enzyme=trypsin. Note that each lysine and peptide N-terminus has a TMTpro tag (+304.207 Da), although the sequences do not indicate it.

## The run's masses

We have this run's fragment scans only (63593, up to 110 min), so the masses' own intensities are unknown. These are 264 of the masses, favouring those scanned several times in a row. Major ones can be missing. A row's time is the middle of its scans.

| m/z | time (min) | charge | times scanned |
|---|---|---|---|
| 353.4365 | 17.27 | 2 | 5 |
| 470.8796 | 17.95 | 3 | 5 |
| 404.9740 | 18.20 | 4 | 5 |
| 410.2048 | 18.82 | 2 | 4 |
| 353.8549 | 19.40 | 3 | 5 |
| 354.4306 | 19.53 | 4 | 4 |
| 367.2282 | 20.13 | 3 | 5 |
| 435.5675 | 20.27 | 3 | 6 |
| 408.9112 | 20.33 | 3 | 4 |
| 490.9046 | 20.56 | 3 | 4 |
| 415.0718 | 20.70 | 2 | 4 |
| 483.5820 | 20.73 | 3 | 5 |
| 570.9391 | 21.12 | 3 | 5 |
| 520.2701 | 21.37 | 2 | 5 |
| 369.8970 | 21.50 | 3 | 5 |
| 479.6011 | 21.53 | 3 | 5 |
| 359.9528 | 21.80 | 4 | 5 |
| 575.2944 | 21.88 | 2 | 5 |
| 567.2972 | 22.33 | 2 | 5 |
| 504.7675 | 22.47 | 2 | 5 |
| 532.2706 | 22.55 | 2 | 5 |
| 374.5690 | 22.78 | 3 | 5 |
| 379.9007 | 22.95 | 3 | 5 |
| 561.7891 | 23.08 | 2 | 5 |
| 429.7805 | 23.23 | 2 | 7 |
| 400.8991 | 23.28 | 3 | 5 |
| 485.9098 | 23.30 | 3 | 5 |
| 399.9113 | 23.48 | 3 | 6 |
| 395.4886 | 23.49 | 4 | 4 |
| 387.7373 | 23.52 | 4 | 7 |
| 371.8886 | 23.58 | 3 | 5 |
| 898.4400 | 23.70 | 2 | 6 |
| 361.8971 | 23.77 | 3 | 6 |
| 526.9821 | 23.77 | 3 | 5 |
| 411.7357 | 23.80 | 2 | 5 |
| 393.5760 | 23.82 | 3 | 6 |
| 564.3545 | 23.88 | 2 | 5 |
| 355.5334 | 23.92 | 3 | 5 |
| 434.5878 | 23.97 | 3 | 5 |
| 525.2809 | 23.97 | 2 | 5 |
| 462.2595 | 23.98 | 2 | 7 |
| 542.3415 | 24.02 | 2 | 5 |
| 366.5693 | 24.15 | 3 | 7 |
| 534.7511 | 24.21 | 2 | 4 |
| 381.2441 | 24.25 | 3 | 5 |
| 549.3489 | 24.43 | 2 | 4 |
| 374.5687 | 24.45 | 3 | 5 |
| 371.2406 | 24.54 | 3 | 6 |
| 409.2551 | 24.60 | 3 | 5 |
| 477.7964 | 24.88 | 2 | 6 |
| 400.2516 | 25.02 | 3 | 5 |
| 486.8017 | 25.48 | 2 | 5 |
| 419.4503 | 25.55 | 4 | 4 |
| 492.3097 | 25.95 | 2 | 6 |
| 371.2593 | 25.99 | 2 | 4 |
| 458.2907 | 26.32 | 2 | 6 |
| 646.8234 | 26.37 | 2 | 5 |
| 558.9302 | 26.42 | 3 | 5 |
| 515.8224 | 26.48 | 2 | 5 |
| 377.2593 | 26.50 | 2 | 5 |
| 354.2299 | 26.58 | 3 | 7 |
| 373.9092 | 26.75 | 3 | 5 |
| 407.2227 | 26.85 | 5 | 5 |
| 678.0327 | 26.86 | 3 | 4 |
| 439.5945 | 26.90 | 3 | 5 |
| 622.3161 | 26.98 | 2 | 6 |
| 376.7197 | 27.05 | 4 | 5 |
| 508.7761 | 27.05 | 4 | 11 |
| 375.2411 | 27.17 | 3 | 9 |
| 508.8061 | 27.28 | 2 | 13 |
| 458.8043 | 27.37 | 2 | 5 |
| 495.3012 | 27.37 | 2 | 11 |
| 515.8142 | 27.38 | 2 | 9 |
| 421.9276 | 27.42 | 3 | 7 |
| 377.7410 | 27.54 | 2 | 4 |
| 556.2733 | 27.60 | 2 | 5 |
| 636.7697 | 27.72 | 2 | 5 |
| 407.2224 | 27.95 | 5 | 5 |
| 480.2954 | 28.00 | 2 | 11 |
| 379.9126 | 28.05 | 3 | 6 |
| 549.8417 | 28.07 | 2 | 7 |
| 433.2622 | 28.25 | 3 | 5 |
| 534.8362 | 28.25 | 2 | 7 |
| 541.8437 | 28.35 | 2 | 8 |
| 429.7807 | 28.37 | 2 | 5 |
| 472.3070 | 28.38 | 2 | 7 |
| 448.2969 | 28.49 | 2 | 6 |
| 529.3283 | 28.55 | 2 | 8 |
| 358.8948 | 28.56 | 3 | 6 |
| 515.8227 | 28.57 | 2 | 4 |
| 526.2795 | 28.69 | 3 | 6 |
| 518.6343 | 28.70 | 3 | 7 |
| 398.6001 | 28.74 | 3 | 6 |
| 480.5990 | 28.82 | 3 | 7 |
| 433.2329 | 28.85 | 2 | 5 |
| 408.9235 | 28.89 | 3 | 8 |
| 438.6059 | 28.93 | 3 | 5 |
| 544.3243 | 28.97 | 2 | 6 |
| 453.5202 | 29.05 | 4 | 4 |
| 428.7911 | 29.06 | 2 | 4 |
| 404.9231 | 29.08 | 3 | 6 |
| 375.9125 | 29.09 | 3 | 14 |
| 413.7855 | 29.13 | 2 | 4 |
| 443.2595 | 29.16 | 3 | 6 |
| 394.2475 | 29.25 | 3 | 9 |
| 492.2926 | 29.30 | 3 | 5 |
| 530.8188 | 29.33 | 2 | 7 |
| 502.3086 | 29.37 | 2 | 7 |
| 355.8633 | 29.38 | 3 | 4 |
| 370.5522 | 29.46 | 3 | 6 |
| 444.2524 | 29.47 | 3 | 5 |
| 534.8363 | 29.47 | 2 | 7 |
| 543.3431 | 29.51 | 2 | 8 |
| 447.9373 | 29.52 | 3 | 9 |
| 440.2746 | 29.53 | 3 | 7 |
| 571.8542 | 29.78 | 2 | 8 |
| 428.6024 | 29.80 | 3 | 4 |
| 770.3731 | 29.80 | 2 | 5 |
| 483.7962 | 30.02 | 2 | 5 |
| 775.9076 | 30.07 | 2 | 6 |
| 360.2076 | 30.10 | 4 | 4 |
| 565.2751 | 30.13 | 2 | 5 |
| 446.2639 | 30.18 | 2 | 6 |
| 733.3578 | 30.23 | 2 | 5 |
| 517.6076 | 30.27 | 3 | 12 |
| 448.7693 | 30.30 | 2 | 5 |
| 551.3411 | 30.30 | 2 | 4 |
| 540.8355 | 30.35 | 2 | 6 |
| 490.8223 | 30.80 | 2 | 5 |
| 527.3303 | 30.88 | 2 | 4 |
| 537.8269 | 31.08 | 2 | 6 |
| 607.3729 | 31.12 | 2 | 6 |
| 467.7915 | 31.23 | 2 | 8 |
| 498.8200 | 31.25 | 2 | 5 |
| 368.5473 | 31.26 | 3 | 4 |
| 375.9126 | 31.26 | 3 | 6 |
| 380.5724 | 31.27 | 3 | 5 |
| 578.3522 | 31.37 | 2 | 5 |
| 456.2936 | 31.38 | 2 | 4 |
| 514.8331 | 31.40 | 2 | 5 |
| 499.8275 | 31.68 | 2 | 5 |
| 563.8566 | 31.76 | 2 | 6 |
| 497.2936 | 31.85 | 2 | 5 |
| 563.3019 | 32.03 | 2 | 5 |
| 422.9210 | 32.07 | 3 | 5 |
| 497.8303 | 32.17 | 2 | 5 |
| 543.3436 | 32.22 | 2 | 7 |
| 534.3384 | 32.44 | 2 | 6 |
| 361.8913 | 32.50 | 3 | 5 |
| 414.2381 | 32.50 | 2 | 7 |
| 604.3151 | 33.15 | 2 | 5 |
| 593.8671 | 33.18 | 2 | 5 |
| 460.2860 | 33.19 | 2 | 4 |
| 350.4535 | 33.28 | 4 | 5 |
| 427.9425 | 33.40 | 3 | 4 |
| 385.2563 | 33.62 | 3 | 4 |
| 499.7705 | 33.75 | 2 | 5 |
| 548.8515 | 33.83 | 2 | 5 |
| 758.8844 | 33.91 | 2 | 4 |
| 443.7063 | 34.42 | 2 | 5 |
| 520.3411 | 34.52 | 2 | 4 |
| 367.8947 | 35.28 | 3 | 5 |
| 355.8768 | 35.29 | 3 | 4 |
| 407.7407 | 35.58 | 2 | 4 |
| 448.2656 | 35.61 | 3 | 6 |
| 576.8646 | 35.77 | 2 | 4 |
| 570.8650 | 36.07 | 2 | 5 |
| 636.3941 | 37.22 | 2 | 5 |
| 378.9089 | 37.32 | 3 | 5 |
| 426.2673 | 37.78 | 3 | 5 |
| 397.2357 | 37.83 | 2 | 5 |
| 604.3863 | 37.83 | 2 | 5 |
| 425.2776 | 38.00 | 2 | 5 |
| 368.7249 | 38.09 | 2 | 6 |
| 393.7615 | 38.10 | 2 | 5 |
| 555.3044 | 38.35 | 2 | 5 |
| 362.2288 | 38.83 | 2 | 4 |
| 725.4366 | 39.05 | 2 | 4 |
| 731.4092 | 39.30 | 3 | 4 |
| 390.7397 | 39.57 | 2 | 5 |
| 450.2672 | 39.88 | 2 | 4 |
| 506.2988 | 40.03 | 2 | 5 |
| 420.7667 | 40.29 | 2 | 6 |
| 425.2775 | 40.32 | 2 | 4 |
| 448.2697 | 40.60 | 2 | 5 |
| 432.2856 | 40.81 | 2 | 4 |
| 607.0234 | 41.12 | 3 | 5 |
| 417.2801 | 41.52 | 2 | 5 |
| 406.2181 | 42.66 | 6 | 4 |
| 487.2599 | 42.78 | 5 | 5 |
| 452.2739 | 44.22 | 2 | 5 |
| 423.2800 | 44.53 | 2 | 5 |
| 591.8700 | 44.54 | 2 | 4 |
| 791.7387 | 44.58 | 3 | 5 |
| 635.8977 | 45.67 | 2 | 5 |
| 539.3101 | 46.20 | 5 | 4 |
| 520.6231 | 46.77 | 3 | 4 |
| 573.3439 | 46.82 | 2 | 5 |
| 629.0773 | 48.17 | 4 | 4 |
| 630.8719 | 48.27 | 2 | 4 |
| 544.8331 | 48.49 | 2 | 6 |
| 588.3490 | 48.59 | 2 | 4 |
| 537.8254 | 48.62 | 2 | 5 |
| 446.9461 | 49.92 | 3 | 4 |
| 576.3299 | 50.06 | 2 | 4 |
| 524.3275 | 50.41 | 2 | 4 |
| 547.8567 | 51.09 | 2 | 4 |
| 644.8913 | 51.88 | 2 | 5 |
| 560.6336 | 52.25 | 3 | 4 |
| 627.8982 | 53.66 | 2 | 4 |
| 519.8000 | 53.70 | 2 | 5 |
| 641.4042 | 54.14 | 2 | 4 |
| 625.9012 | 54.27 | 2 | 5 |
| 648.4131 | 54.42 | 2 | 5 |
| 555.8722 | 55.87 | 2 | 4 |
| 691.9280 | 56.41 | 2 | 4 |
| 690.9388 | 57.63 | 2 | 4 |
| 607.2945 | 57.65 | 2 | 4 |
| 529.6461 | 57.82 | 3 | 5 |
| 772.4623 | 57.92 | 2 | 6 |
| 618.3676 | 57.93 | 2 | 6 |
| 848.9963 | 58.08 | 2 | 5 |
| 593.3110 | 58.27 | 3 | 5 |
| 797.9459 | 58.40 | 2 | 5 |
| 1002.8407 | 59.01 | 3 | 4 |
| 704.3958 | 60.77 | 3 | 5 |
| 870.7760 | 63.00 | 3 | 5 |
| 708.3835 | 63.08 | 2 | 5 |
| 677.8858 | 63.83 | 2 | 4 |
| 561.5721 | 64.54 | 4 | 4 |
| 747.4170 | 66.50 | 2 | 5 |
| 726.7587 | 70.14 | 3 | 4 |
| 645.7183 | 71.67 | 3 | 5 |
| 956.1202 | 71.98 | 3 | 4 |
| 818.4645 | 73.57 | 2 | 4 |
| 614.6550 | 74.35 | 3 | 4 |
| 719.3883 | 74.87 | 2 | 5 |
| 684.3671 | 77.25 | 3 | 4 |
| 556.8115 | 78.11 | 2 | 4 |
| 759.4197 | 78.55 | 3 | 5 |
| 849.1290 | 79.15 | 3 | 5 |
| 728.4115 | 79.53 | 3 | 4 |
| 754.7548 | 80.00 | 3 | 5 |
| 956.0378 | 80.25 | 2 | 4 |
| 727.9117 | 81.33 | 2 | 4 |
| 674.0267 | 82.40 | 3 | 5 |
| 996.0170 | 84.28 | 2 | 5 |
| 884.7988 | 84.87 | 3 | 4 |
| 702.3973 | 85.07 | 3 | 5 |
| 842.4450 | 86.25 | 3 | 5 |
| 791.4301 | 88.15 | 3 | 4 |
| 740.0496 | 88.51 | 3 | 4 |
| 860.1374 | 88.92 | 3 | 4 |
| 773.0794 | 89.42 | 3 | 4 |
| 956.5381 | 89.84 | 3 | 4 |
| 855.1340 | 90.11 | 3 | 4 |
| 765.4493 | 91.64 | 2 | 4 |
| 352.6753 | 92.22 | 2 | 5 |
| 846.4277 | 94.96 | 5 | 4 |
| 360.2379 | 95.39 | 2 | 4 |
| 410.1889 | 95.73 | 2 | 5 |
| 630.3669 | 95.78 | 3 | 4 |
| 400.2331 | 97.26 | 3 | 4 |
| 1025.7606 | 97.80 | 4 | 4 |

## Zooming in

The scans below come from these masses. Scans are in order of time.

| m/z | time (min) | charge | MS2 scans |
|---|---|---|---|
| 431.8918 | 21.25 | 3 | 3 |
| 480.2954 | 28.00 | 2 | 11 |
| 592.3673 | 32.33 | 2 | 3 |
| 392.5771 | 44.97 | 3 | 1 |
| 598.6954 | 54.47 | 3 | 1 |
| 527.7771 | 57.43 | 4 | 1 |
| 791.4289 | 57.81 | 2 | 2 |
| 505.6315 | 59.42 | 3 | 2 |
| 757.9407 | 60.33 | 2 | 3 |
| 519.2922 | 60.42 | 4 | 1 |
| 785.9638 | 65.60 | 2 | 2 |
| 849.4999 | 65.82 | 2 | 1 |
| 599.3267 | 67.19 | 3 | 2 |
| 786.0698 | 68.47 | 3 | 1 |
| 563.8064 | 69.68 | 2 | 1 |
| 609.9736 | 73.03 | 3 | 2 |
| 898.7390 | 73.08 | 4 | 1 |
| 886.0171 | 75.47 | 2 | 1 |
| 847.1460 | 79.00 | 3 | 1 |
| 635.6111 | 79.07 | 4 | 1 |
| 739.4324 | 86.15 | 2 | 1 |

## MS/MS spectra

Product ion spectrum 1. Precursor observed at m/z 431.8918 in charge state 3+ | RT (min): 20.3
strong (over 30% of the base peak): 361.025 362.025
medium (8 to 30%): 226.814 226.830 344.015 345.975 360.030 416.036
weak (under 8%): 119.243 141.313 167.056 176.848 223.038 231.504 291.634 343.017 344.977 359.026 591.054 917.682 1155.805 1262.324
Marked peaks: none made
Top hit: unknown

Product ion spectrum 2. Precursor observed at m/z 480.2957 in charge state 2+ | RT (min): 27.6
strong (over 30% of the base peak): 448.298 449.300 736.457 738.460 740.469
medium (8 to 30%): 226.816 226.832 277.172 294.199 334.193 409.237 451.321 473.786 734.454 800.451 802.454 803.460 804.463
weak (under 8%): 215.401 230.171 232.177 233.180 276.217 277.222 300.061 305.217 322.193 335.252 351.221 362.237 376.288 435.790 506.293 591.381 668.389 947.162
Marked peaks: none made
Top hit: unassigned

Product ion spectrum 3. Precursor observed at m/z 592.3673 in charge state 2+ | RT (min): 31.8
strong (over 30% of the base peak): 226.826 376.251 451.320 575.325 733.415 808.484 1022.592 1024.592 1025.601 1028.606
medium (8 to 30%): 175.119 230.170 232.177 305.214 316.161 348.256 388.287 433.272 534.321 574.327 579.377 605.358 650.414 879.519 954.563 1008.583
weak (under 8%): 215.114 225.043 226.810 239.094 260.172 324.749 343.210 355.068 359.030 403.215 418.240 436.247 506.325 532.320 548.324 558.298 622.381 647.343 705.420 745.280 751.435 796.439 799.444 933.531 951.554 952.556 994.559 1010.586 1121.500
Marked peaks: none made
Top hit: no peptide assigned

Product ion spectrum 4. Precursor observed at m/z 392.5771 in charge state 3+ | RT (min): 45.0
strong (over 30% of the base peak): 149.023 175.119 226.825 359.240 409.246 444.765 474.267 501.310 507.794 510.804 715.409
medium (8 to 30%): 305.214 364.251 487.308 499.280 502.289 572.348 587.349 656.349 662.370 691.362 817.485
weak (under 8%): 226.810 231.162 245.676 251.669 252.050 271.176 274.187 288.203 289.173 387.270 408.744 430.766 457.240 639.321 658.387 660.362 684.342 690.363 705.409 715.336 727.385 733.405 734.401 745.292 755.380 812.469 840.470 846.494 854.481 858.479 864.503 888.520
Marked peaks: 175.119 -> y1+ +R, 288.203 -> y2+ +L, 359.240 -> y3+ +A, 474.267 -> y4+ +D, 587.349 -> y5+ +L, 658.387 -> y6+ +A, 715.409 -> y7+ +G, 231.162 -> b1++ +R, 817.485 -> b5+, 409.246 -> b5++, 888.520 -> b6+ +A, 444.765 -> b6++, 501.310 -> b7++ +L, 271.176 -> y2-NH3+, 457.240 -> y4-NH3+, 572.348 -> b3-NH3+, 305.214 -> cleaved tag
Top hit: RGALDALR
Probability correct: 99%

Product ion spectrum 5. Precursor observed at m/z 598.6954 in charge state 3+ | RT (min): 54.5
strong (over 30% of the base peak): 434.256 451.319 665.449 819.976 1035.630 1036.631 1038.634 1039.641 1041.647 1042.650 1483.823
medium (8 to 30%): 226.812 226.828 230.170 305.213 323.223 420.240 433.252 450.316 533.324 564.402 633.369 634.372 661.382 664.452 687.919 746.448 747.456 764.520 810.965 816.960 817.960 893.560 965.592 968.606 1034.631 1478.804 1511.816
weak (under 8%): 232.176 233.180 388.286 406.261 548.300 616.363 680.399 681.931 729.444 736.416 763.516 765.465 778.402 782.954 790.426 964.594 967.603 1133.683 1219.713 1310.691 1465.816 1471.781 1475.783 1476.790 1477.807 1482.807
Marked peaks: 1034.631 -> y6+, 1133.683 -> y7+ +V, 687.919 -> y9++ +QL, 420.240 -> b1+ +D, 548.300 -> b2+ +Q, 661.382 -> b3+ +L, 681.931 -> b7++, 305.213 -> cleaved tag
Top hit: DQLVGKIQER
Probability correct: 90%

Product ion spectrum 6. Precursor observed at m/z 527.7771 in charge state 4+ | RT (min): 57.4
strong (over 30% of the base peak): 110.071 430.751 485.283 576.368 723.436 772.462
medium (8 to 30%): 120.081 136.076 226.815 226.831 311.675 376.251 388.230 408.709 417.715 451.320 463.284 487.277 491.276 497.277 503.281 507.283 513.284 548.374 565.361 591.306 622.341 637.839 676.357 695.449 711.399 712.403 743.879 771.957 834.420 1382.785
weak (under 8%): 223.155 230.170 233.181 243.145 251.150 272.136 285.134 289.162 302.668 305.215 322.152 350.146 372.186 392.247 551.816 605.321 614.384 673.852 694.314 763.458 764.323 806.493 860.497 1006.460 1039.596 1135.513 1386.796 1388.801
Marked peaks: 289.162 -> y2+ +NR, 388.230 -> y3+ +V, 485.283 -> y4+ +P, 243.145 -> y4++, 622.341 -> y5+ +H, 311.675 -> y5++, 834.420 -> y7+ +PD, 417.715 -> y7++, 1135.513 -> y10+ +EGD, 376.251 -> b1+ +A, 463.284 -> b2+ +S, 576.368 -> b3+ +I, 723.436 -> b4+ +F, 860.497 -> b5+ +H, 430.751 -> b5++, 551.816 -> b7++ +IE, 637.839 -> b9++ +GD, 743.879 -> b11++ +PD, 272.136 -> y2-NH3+, 605.321 -> y5-NH3+, 408.709 -> y7-H2O++, 548.374 -> a3+, 223.155 -> internal-HI-CO, 251.150 -> internal-HI, 285.134 -> internal-FH, 350.146 -> internal-PDH, 110.071 -> imm(H), 120.081 -> imm(F), 305.215 -> cleaved tag
Top hit: ASIFHIEGDPDHPVNR
Probability correct: 99%

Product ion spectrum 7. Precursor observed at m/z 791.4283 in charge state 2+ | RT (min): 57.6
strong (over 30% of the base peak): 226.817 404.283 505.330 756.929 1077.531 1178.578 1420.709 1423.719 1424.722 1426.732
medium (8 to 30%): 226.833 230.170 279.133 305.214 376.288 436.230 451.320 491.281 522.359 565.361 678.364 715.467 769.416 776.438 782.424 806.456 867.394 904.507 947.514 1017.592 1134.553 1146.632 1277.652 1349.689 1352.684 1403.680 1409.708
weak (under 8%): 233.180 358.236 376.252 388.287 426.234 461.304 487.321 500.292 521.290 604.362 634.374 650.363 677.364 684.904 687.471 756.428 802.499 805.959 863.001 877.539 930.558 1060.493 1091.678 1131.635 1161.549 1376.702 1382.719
Marked peaks: 436.230 -> y3+ +FNR, 867.394 -> y7+, 1077.531 -> y9+ +PL, 1178.578 -> y10+ +T, 404.283 -> b1+ +V, 505.330 -> b2+ +T, 715.467 -> b4+ +PL, 802.499 -> b5+ +S, 930.558 -> b6+ +Q, 1017.592 -> b7+ +S, 1146.632 -> b8+ +E, 1161.549 -> y10-NH3+, 487.321 -> b2-H2O+, 376.288 -> a1+, 687.471 -> a4+, 782.424 -> prec-H2O++, 426.234 -> internal-PLSQ, 305.214 -> cleaved tag
Top hit: VTPLSQSEFNR
Probability correct: 99%

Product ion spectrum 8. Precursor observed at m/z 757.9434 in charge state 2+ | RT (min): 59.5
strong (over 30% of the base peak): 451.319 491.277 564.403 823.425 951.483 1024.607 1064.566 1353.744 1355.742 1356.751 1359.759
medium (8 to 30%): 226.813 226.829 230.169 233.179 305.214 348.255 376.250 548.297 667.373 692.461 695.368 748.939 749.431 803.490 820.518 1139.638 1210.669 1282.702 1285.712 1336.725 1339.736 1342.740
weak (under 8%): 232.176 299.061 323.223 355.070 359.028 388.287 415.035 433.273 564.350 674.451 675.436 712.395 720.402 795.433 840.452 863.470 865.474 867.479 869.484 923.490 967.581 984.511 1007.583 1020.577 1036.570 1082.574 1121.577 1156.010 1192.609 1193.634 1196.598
Marked peaks: 451.319 -> y1+ +K, 564.403 -> y2+ +L, 692.461 -> y3+ +Q, 820.518 -> y4+ +Q, 967.581 -> y5+ +F, 1024.607 -> y6+ +G, 1139.638 -> y7+ +D, 376.250 -> b1+ +A, 491.277 -> b2+ +D, 548.297 -> b3+ +G, 695.368 -> b4+ +F, 823.425 -> b5+ +Q, 951.483 -> b6+ +Q, 1064.566 -> b7+ +L, 674.451 -> y3-H2O+, 675.436 -> y3-NH3+, 803.490 -> y4-NH3+, 1007.583 -> y6-NH3+, 348.255 -> a1+, 667.373 -> a4+, 795.433 -> a5+, 923.490 -> a6+, 1036.570 -> a7+, 748.939 -> prec-H2O++, 749.431 -> prec-NH3++, 305.214 -> cleaved tag
Top hit: ADGFQQLK
Probability correct: 99%

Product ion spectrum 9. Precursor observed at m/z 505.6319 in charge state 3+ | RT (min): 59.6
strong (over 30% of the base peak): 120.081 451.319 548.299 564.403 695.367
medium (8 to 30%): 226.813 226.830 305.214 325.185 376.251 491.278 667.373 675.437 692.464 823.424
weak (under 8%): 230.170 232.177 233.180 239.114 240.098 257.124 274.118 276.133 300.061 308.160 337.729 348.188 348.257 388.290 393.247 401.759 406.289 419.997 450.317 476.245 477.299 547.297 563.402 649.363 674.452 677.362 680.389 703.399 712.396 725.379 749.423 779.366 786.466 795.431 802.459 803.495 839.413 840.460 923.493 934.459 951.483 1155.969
The same neutral mass as scan 8, in a different charge state and at about the same time. Recurring here: that scan's b2+, b3+, b4+, b5+, b6+, y1+, y2+ and y3+.
Marked peaks: 451.319 -> y1+ +K, 564.403 -> y2+ +L, 692.464 -> y3+ +Q, 376.251 -> b1+ +A, 491.278 -> b2+ +D, 548.299 -> b3+ +G, 695.367 -> b4+ +F, 823.424 -> b5+ +Q, 951.483 -> b6+ +Q, 674.452 -> y3-H2O+, 675.437 -> y3-NH3+, 803.495 -> y4-NH3+, 677.362 -> b4-H2O+, 934.459 -> b6-NH3+, 348.257 -> a1+, 667.373 -> a4+, 795.431 -> a5+, 923.493 -> a6+, 257.124 -> internal-QQ, 276.133 -> internal-FQ, 120.081 -> imm(F), 305.214 -> cleaved tag
Top hit: ADGFQQLK
Probability correct: 99%

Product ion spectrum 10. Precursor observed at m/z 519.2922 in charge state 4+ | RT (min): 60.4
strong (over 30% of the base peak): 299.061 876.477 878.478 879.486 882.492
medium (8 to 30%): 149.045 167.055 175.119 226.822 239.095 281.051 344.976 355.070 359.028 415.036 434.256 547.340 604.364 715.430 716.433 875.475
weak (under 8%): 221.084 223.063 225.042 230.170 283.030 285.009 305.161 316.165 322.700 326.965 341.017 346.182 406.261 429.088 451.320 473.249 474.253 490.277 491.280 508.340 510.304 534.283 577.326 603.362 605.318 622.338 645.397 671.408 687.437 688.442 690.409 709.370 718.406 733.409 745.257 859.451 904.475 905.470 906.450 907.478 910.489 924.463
Marked peaks: 451.320 -> y1+ +K, 508.340 -> y2+ +G, 671.408 -> y3+ +Y, 622.338 -> y9++, 534.283 -> b3+ +GDG, 605.318 -> b4+ +A, 718.406 -> b5+ +I, 577.326 -> a4+, 690.409 -> a5+
Top hit: GDGAILTATQNGYGK
Probability correct: 90%

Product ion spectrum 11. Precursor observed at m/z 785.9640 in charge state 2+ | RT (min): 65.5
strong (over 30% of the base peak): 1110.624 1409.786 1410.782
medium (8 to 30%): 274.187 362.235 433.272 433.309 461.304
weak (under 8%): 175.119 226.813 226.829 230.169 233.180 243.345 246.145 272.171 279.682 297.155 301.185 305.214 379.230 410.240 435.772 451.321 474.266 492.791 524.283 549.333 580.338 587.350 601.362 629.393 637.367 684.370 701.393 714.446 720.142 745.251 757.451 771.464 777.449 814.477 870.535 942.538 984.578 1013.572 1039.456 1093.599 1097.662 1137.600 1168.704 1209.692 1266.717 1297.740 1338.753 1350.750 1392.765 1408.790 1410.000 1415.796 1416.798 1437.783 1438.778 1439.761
Marked peaks: 175.119 -> y1+ +R, 274.187 -> y2+ +V, 474.266 -> y4+ +AE, 587.350 -> y5+ +I, 701.393 -> y6+ +N, 814.477 -> y7+ +I, 942.538 -> y8+ +Q, 1013.572 -> y9+ +A, 1110.624 -> y10+ +P, 1209.692 -> y11+ +V, 362.235 -> b1+ +G, 461.304 -> b2+ +V, 629.393 -> b4+ +PA, 757.451 -> b5+ +Q, 870.535 -> b6+ +I, 984.578 -> b7+ +N, 1097.662 -> b8+ +I, 1168.704 -> b9+ +A, 1297.740 -> b10+ +E, 684.370 -> y6-NH3+, 1093.599 -> y10-NH3+, 433.309 -> a2+, 777.449 -> prec-NH3++, 297.155 -> internal-PAQ, 410.240 -> internal-PAQI, 524.283 -> internal-PAQIN, 637.367 -> internal-PAQINI, 305.214 -> cleaved tag
Top hit: GVPAQINIAEVR
Probability correct: 99%

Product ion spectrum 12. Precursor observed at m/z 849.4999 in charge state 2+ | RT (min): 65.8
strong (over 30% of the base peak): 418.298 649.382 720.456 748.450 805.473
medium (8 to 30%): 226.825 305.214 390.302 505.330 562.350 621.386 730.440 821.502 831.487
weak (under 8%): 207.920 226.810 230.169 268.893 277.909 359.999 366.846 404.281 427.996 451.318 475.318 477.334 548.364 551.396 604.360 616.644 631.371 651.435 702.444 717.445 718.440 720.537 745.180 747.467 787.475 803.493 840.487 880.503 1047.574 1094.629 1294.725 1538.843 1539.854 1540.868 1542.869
Marked peaks: 451.318 -> y1+ +K, 651.435 -> y3+ +SL, 880.503 -> y6+ +GGD, 1094.629 -> y8+ +LT, 404.281 -> b1+ +V, 475.318 -> b2+ +A, 604.360 -> b3+ +E, 717.445 -> b4+ +L, 748.450 -> y4-H2O+, 805.473 -> y5-H2O+, 840.487 -> prec-H2O++, 305.214 -> cleaved tag
Top hit: VAELTGGDSLK
Probability correct: 99%

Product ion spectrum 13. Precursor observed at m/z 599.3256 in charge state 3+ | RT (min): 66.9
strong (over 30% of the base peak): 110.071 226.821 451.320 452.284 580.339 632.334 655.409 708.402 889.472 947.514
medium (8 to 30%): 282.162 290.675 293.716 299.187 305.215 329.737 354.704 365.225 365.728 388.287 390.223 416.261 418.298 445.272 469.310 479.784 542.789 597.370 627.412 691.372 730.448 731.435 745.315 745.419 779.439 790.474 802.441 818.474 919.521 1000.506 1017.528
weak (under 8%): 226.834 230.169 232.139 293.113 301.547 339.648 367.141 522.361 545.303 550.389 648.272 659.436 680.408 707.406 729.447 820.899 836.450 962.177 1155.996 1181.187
Marked peaks: 232.139 -> y2+ +GR, 416.261 -> y4+ +AL, 545.303 -> y5+ +Q(+0.98), 632.334 -> y6+ +S, 745.419 -> y7+ +L, 802.441 -> y8+ +G, 889.472 -> y9+ +S, 1017.528 -> y10+ +Q, 452.284 -> b1+ +F, 580.339 -> b2+ +Q, 708.402 -> b3+ +Q, 779.439 -> b4+ +A, 1000.506 -> y10-NH3+, 691.372 -> b3-NH3+, 680.408 -> a3+, 305.215 -> cleaved tag
Top hit: FQQAQSGLSQ(+0.98)ALGR
Probability correct: 99%

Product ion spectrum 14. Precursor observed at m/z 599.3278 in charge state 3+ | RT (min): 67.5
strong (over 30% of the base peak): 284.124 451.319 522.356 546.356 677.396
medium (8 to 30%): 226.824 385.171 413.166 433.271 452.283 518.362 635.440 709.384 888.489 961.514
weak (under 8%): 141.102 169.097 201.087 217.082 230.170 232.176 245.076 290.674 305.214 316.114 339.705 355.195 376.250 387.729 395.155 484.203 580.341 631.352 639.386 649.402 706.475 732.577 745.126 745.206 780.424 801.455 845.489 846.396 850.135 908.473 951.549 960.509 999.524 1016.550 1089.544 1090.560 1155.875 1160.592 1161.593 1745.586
Marked peaks: 631.352 -> y6+, 801.455 -> y8+ +GL, 888.489 -> y9+ +S, 1016.550 -> y10+ +Q, 452.283 -> b1+ +F, 580.341 -> b2+ +Q, 709.384 -> b3+ +Q(+0.98), 780.424 -> b4+ +A, 908.473 -> b5+ +Q, 999.524 -> y10-NH3+, 305.214 -> cleaved tag
Top hit: FQQ(+0.98)AQSGLSQALGR
Probability correct: 80%

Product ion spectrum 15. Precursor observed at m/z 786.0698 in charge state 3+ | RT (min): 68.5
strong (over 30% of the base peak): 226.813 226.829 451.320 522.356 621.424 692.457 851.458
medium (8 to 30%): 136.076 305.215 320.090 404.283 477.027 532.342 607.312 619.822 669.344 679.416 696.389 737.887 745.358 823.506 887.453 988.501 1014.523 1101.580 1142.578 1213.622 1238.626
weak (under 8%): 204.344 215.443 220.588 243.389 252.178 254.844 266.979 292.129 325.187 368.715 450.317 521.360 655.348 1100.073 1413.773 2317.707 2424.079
Marked peaks: 451.320 -> y1+ +K, 522.356 -> y2+ +A, 621.424 -> y3+ +V, 692.457 -> y4+ +A, 823.506 -> y5+ +M, 607.312 -> y9++, 404.283 -> b1+ +V, 532.342 -> b2+ +Q, 679.416 -> b3+ +F, 851.458 -> b5+ +GD, 1014.523 -> b6+ +Y, 1142.578 -> b7+ +Q, 1213.622 -> b8+ +A, 292.129 -> internal-YQ, 320.090 -> internal-N(+0.98)GM(+15.99), 136.076 -> imm(Y), 305.215 -> cleaved tag
Top hit: VQFGDYQAN(+0.98)GM(+15.99)MAVAK via the M+1 peak
Probability correct: 80%
Alternative assignments: VQFGDYQANGM(+15.99)MAVAK via the M+2 peak, 5%

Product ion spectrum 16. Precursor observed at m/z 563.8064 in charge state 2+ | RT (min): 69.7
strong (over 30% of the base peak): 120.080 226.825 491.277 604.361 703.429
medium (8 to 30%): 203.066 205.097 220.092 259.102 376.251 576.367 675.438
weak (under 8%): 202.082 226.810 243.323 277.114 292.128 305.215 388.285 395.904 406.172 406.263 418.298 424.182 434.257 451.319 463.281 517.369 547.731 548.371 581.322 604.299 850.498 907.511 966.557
Marked peaks: 220.092 -> y2+ +SN, 277.114 -> y3+ +G, 424.182 -> y4+ +F, 376.251 -> b1+ +A, 491.277 -> b2+ +D, 604.361 -> b3+ +L, 703.429 -> b4+ +V, 850.498 -> b5+ +F, 907.511 -> b6+ +G, 202.082 -> y2-H2O+, 203.066 -> y2-NH3+, 259.102 -> y3-H2O+, 406.172 -> y4-H2O+, 463.281 -> a2+, 576.367 -> a3+, 675.438 -> a4+, 205.097 -> internal-FG, 292.128 -> internal-FGS, 120.080 -> imm(F), 305.215 -> cleaved tag
Top hit: ADLVFGSN
Probability correct: 99%

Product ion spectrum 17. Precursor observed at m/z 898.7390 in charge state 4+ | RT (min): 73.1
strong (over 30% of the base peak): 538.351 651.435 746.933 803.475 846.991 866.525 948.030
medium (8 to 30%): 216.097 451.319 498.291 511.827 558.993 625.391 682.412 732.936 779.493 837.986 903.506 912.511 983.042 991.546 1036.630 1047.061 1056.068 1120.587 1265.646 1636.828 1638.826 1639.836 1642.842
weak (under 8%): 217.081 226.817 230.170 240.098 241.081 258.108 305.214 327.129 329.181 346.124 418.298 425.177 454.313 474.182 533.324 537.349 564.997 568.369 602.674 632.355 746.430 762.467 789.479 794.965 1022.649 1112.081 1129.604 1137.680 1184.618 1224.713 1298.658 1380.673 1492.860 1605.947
Marked peaks: 451.319 -> y1+ +K, 538.351 -> y2+ +S, 651.435 -> y3+ +I, 779.493 -> y4+ +Q, 866.525 -> y5+ +S, 1036.630 -> y7+ +GI, 1137.680 -> y8+ +T, 1224.713 -> y9+ +S, 454.313 -> b3++ +KVA, 1022.649 -> b4+ +D, 511.827 -> b4++, 568.369 -> b5++ +L, 625.391 -> b6++ +N, 682.412 -> b7++ +N, 1492.860 -> b8+ +E, 746.933 -> b8++, 1605.947 -> b9+ +I, 803.475 -> b9++, 846.991 -> b10++ +S, 912.511 -> b11++ +M, 948.030 -> b12++ +A, 991.546 -> b13++ +S, 1056.068 -> b14++ +E, 1120.587 -> b15++ +E, 1184.618 -> b16++ +Q, 762.467 -> y4-NH3+, 794.965 -> b9-NH3++, 837.986 -> b10-H2O++, 903.506 -> b11-H2O++, 983.042 -> b13-NH3++, 1047.061 -> b14-H2O++, 1112.081 -> b15-NH3++, 1298.658 -> b19-NH3++, 216.097 -> internal-QS, 217.081 -> internal-SE, 240.098 -> internal-EQ-H2O, 258.108 -> internal-EQ, 329.181 -> internal-ISQ, 346.124 -> internal-SEE, 474.182 -> internal-SEEQ, 305.214 -> cleaved tag
Top hit: KVADLNNEISMASEEQSTGISQISK
Probability correct: 99%

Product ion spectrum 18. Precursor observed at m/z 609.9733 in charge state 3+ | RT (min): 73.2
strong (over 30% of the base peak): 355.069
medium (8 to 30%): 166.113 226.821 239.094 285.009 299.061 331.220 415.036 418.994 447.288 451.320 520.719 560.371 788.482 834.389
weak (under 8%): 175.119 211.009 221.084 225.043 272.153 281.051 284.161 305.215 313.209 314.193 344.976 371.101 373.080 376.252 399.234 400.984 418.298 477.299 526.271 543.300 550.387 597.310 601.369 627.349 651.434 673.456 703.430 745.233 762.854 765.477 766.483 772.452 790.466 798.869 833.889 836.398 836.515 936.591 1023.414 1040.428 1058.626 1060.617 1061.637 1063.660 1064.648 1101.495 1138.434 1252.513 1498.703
Marked peaks: none made
Top hit: no peptide assigned

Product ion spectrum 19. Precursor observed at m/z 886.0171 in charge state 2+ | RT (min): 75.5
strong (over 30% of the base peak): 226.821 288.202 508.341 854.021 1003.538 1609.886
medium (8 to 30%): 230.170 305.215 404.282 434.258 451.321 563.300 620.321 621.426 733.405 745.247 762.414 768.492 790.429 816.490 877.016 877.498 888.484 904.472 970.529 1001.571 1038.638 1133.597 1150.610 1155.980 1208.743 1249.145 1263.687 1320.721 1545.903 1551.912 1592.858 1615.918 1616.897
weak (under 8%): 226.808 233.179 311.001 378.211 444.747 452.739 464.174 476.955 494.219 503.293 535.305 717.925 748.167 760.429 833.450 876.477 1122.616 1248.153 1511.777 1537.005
Marked peaks: 451.321 -> y1+ +K, 508.341 -> y2+ +G, 621.426 -> y3+ +I, 768.492 -> y4+ +F, 1038.638 -> y7+ +GNV, 1208.743 -> y9+ +GL, 434.258 -> b1+ +E, 563.300 -> b2+ +E, 620.321 -> b3+ +G, 733.405 -> b4+ +L, 790.429 -> b5+ +G, 904.472 -> b6+ +N, 1003.538 -> b7+ +V, 1150.610 -> b8+ +F, 1263.687 -> b9+ +I, 1320.721 -> b10+ +G, 535.305 -> a2+, 876.477 -> a6+, 1122.616 -> a8+, 877.016 -> prec-H2O++, 877.498 -> prec-NH3++, 305.215 -> cleaved tag
Top hit: EEGLGNVFIGK
Probability correct: 99%

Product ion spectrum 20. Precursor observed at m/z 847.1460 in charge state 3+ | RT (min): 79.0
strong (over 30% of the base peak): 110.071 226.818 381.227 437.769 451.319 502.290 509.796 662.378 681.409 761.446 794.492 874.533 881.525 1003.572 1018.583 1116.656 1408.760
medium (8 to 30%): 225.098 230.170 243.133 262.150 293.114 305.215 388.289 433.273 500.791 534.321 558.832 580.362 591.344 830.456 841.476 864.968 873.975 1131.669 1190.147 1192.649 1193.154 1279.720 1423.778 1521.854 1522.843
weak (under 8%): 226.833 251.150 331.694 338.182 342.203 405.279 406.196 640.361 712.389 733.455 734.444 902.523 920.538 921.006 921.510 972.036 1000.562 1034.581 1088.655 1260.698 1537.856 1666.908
Marked peaks: 451.319 -> y1+ +K, 580.362 -> y2+ +E, 681.409 -> y3+ +T, 794.492 -> y4+ +I, 881.525 -> y5+ +S, 1018.583 -> y6+ +H, 509.796 -> y6++, 1131.669 -> y7+ +I, 1423.778 -> y9+ +YE, 712.389 -> y9++, 433.273 -> b1+ +Q, 534.321 -> b2+ +T, 591.344 -> b3+ +G, 662.378 -> b4+ +A, 761.446 -> b5+ +V, 874.533 -> b6+ +I, 1003.572 -> b7+ +E, 1116.656 -> b8+ +I, 1279.720 -> b9+ +Y, 1408.760 -> b10+ +E, 1521.854 -> b11+ +I, 500.791 -> y6-H2O++, 921.006 -> b14-H2O++, 405.279 -> a1+, 733.455 -> a5+, 1088.655 -> a8+, 841.476 -> prec-NH3+++, 225.098 -> internal-HS, 243.133 -> internal-IE, 251.150 -> internal-IH, 293.114 -> internal-YE, 338.182 -> internal-IHS, 342.203 -> internal-VIE, 406.196 -> internal-EIY, 110.071 -> imm(H), 305.215 -> cleaved tag, 921.510 -> b14-H2O++ iso1
Top hit: QTGAVIEIYEIHSITEK
Probability correct: 99%

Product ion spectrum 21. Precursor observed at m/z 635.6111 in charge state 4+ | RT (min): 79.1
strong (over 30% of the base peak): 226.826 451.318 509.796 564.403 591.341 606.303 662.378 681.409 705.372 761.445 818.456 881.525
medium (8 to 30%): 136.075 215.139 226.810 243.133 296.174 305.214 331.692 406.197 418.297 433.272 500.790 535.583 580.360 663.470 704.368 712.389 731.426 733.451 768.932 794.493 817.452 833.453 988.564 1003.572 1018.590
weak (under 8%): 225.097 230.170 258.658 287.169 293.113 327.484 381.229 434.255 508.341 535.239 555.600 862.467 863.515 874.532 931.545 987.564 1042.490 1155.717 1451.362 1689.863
The same neutral mass as scan 20, at another charge and at about the same time. Shared peaks include that scan's y1+, y2+, y3+, y4+, y5+, y6+, y6++ and y9++.
Marked peaks: 451.318 -> y1+ +K, 580.360 -> y2+ +E, 681.409 -> y3+ +T, 794.493 -> y4+ +I, 881.525 -> y5+ +S, 1018.590 -> y6+ +H, 509.796 -> y6++, 712.389 -> y9++ +YEI, 768.932 -> y10++ +I, 833.453 -> y11++ +E, 433.272 -> b1+ +Q, 591.341 -> b3+ +TG, 662.378 -> b4+ +A, 761.445 -> b5+ +V, 874.532 -> b6+ +I, 1003.572 -> b7+ +E, 863.515 -> y5-H2O+, 500.790 -> y6-H2O++, 733.451 -> a5+, 215.139 -> internal-IT, 225.097 -> internal-HS, 243.133 -> internal-IE, 293.113 -> internal-YE, 406.197 -> internal-EIY, 535.239 -> internal-EIYE, 136.075 -> imm(Y), 305.214 -> cleaved tag
Top hit: QTGAVIEIYEIHSITEK
Probability correct: 99%

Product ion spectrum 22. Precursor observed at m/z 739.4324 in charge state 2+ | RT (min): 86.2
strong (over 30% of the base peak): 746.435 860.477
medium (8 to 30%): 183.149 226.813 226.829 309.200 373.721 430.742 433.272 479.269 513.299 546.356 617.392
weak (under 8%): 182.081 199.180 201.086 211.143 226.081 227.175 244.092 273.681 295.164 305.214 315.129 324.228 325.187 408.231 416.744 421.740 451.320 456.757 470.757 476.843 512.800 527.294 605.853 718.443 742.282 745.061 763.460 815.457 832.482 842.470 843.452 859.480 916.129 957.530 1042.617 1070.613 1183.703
Marked peaks: 182.081 -> y1+ +Y, 295.164 -> y2+ +L, 433.272 -> b1+ +Q, 546.356 -> b2+ +I, 617.392 -> b3+ +A, 746.435 -> b4+ +E, 860.477 -> b5+ +N, 957.530 -> b6+ +P, 1070.613 -> b7+ +I, 1183.703 -> b8+ +L, 842.470 -> b5-H2O+, 843.452 -> b5-NH3+, 718.443 -> a4+, 832.482 -> a5+, 1042.617 -> a7+, 183.149 -> internal-PI-CO, 199.180 -> internal-IL-CO, 201.086 -> internal-AE, 211.143 -> internal-PI, 226.081 -> internal-EN-H2O, 227.175 -> internal-IL, 244.092 -> internal-EN, 315.129 -> internal-AEN, 324.228 -> internal-PIL, 325.187 -> internal-NPI, 305.214 -> cleaved tag
Top hit: QIAENPILLY
Probability correct: 99%

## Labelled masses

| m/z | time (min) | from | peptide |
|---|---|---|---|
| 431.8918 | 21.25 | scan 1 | unlabelled |
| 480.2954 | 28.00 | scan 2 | unlabelled |
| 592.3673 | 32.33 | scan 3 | unlabelled |
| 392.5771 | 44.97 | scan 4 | RGALDALR |
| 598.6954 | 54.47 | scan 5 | DQLVGKIQER |
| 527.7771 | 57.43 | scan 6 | ASIFHIEGDPDHPVNR |
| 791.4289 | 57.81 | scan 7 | VTPLSQSEFNR |
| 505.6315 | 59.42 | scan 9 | ADGFQQLK |
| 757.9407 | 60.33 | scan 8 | ADGFQQLK |
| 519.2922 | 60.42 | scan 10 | GDGAILTATQNGYGK |
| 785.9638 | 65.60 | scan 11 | GVPAQINIAEVR |
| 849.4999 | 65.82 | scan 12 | VAELTGGDSLK |
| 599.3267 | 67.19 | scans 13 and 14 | FQQAQSGLSQ(+0.98)ALGR |
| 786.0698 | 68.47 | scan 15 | VQFGDYQAN(+0.98)GM(+15.99)MAVAK via the M+1 peak (uncertain) |
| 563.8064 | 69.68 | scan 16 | ADLVFGSN |
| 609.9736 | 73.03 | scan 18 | unlabelled |
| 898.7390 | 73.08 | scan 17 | KVADLNNEISMASEEQSTGISQISK |
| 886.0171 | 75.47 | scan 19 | EEGLGNVFIGK |
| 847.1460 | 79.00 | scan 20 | QTGAVIEIYEIHSITEK |
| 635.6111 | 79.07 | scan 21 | QTGAVIEIYEIHSITEK |
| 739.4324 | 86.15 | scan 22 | QIAENPILLY |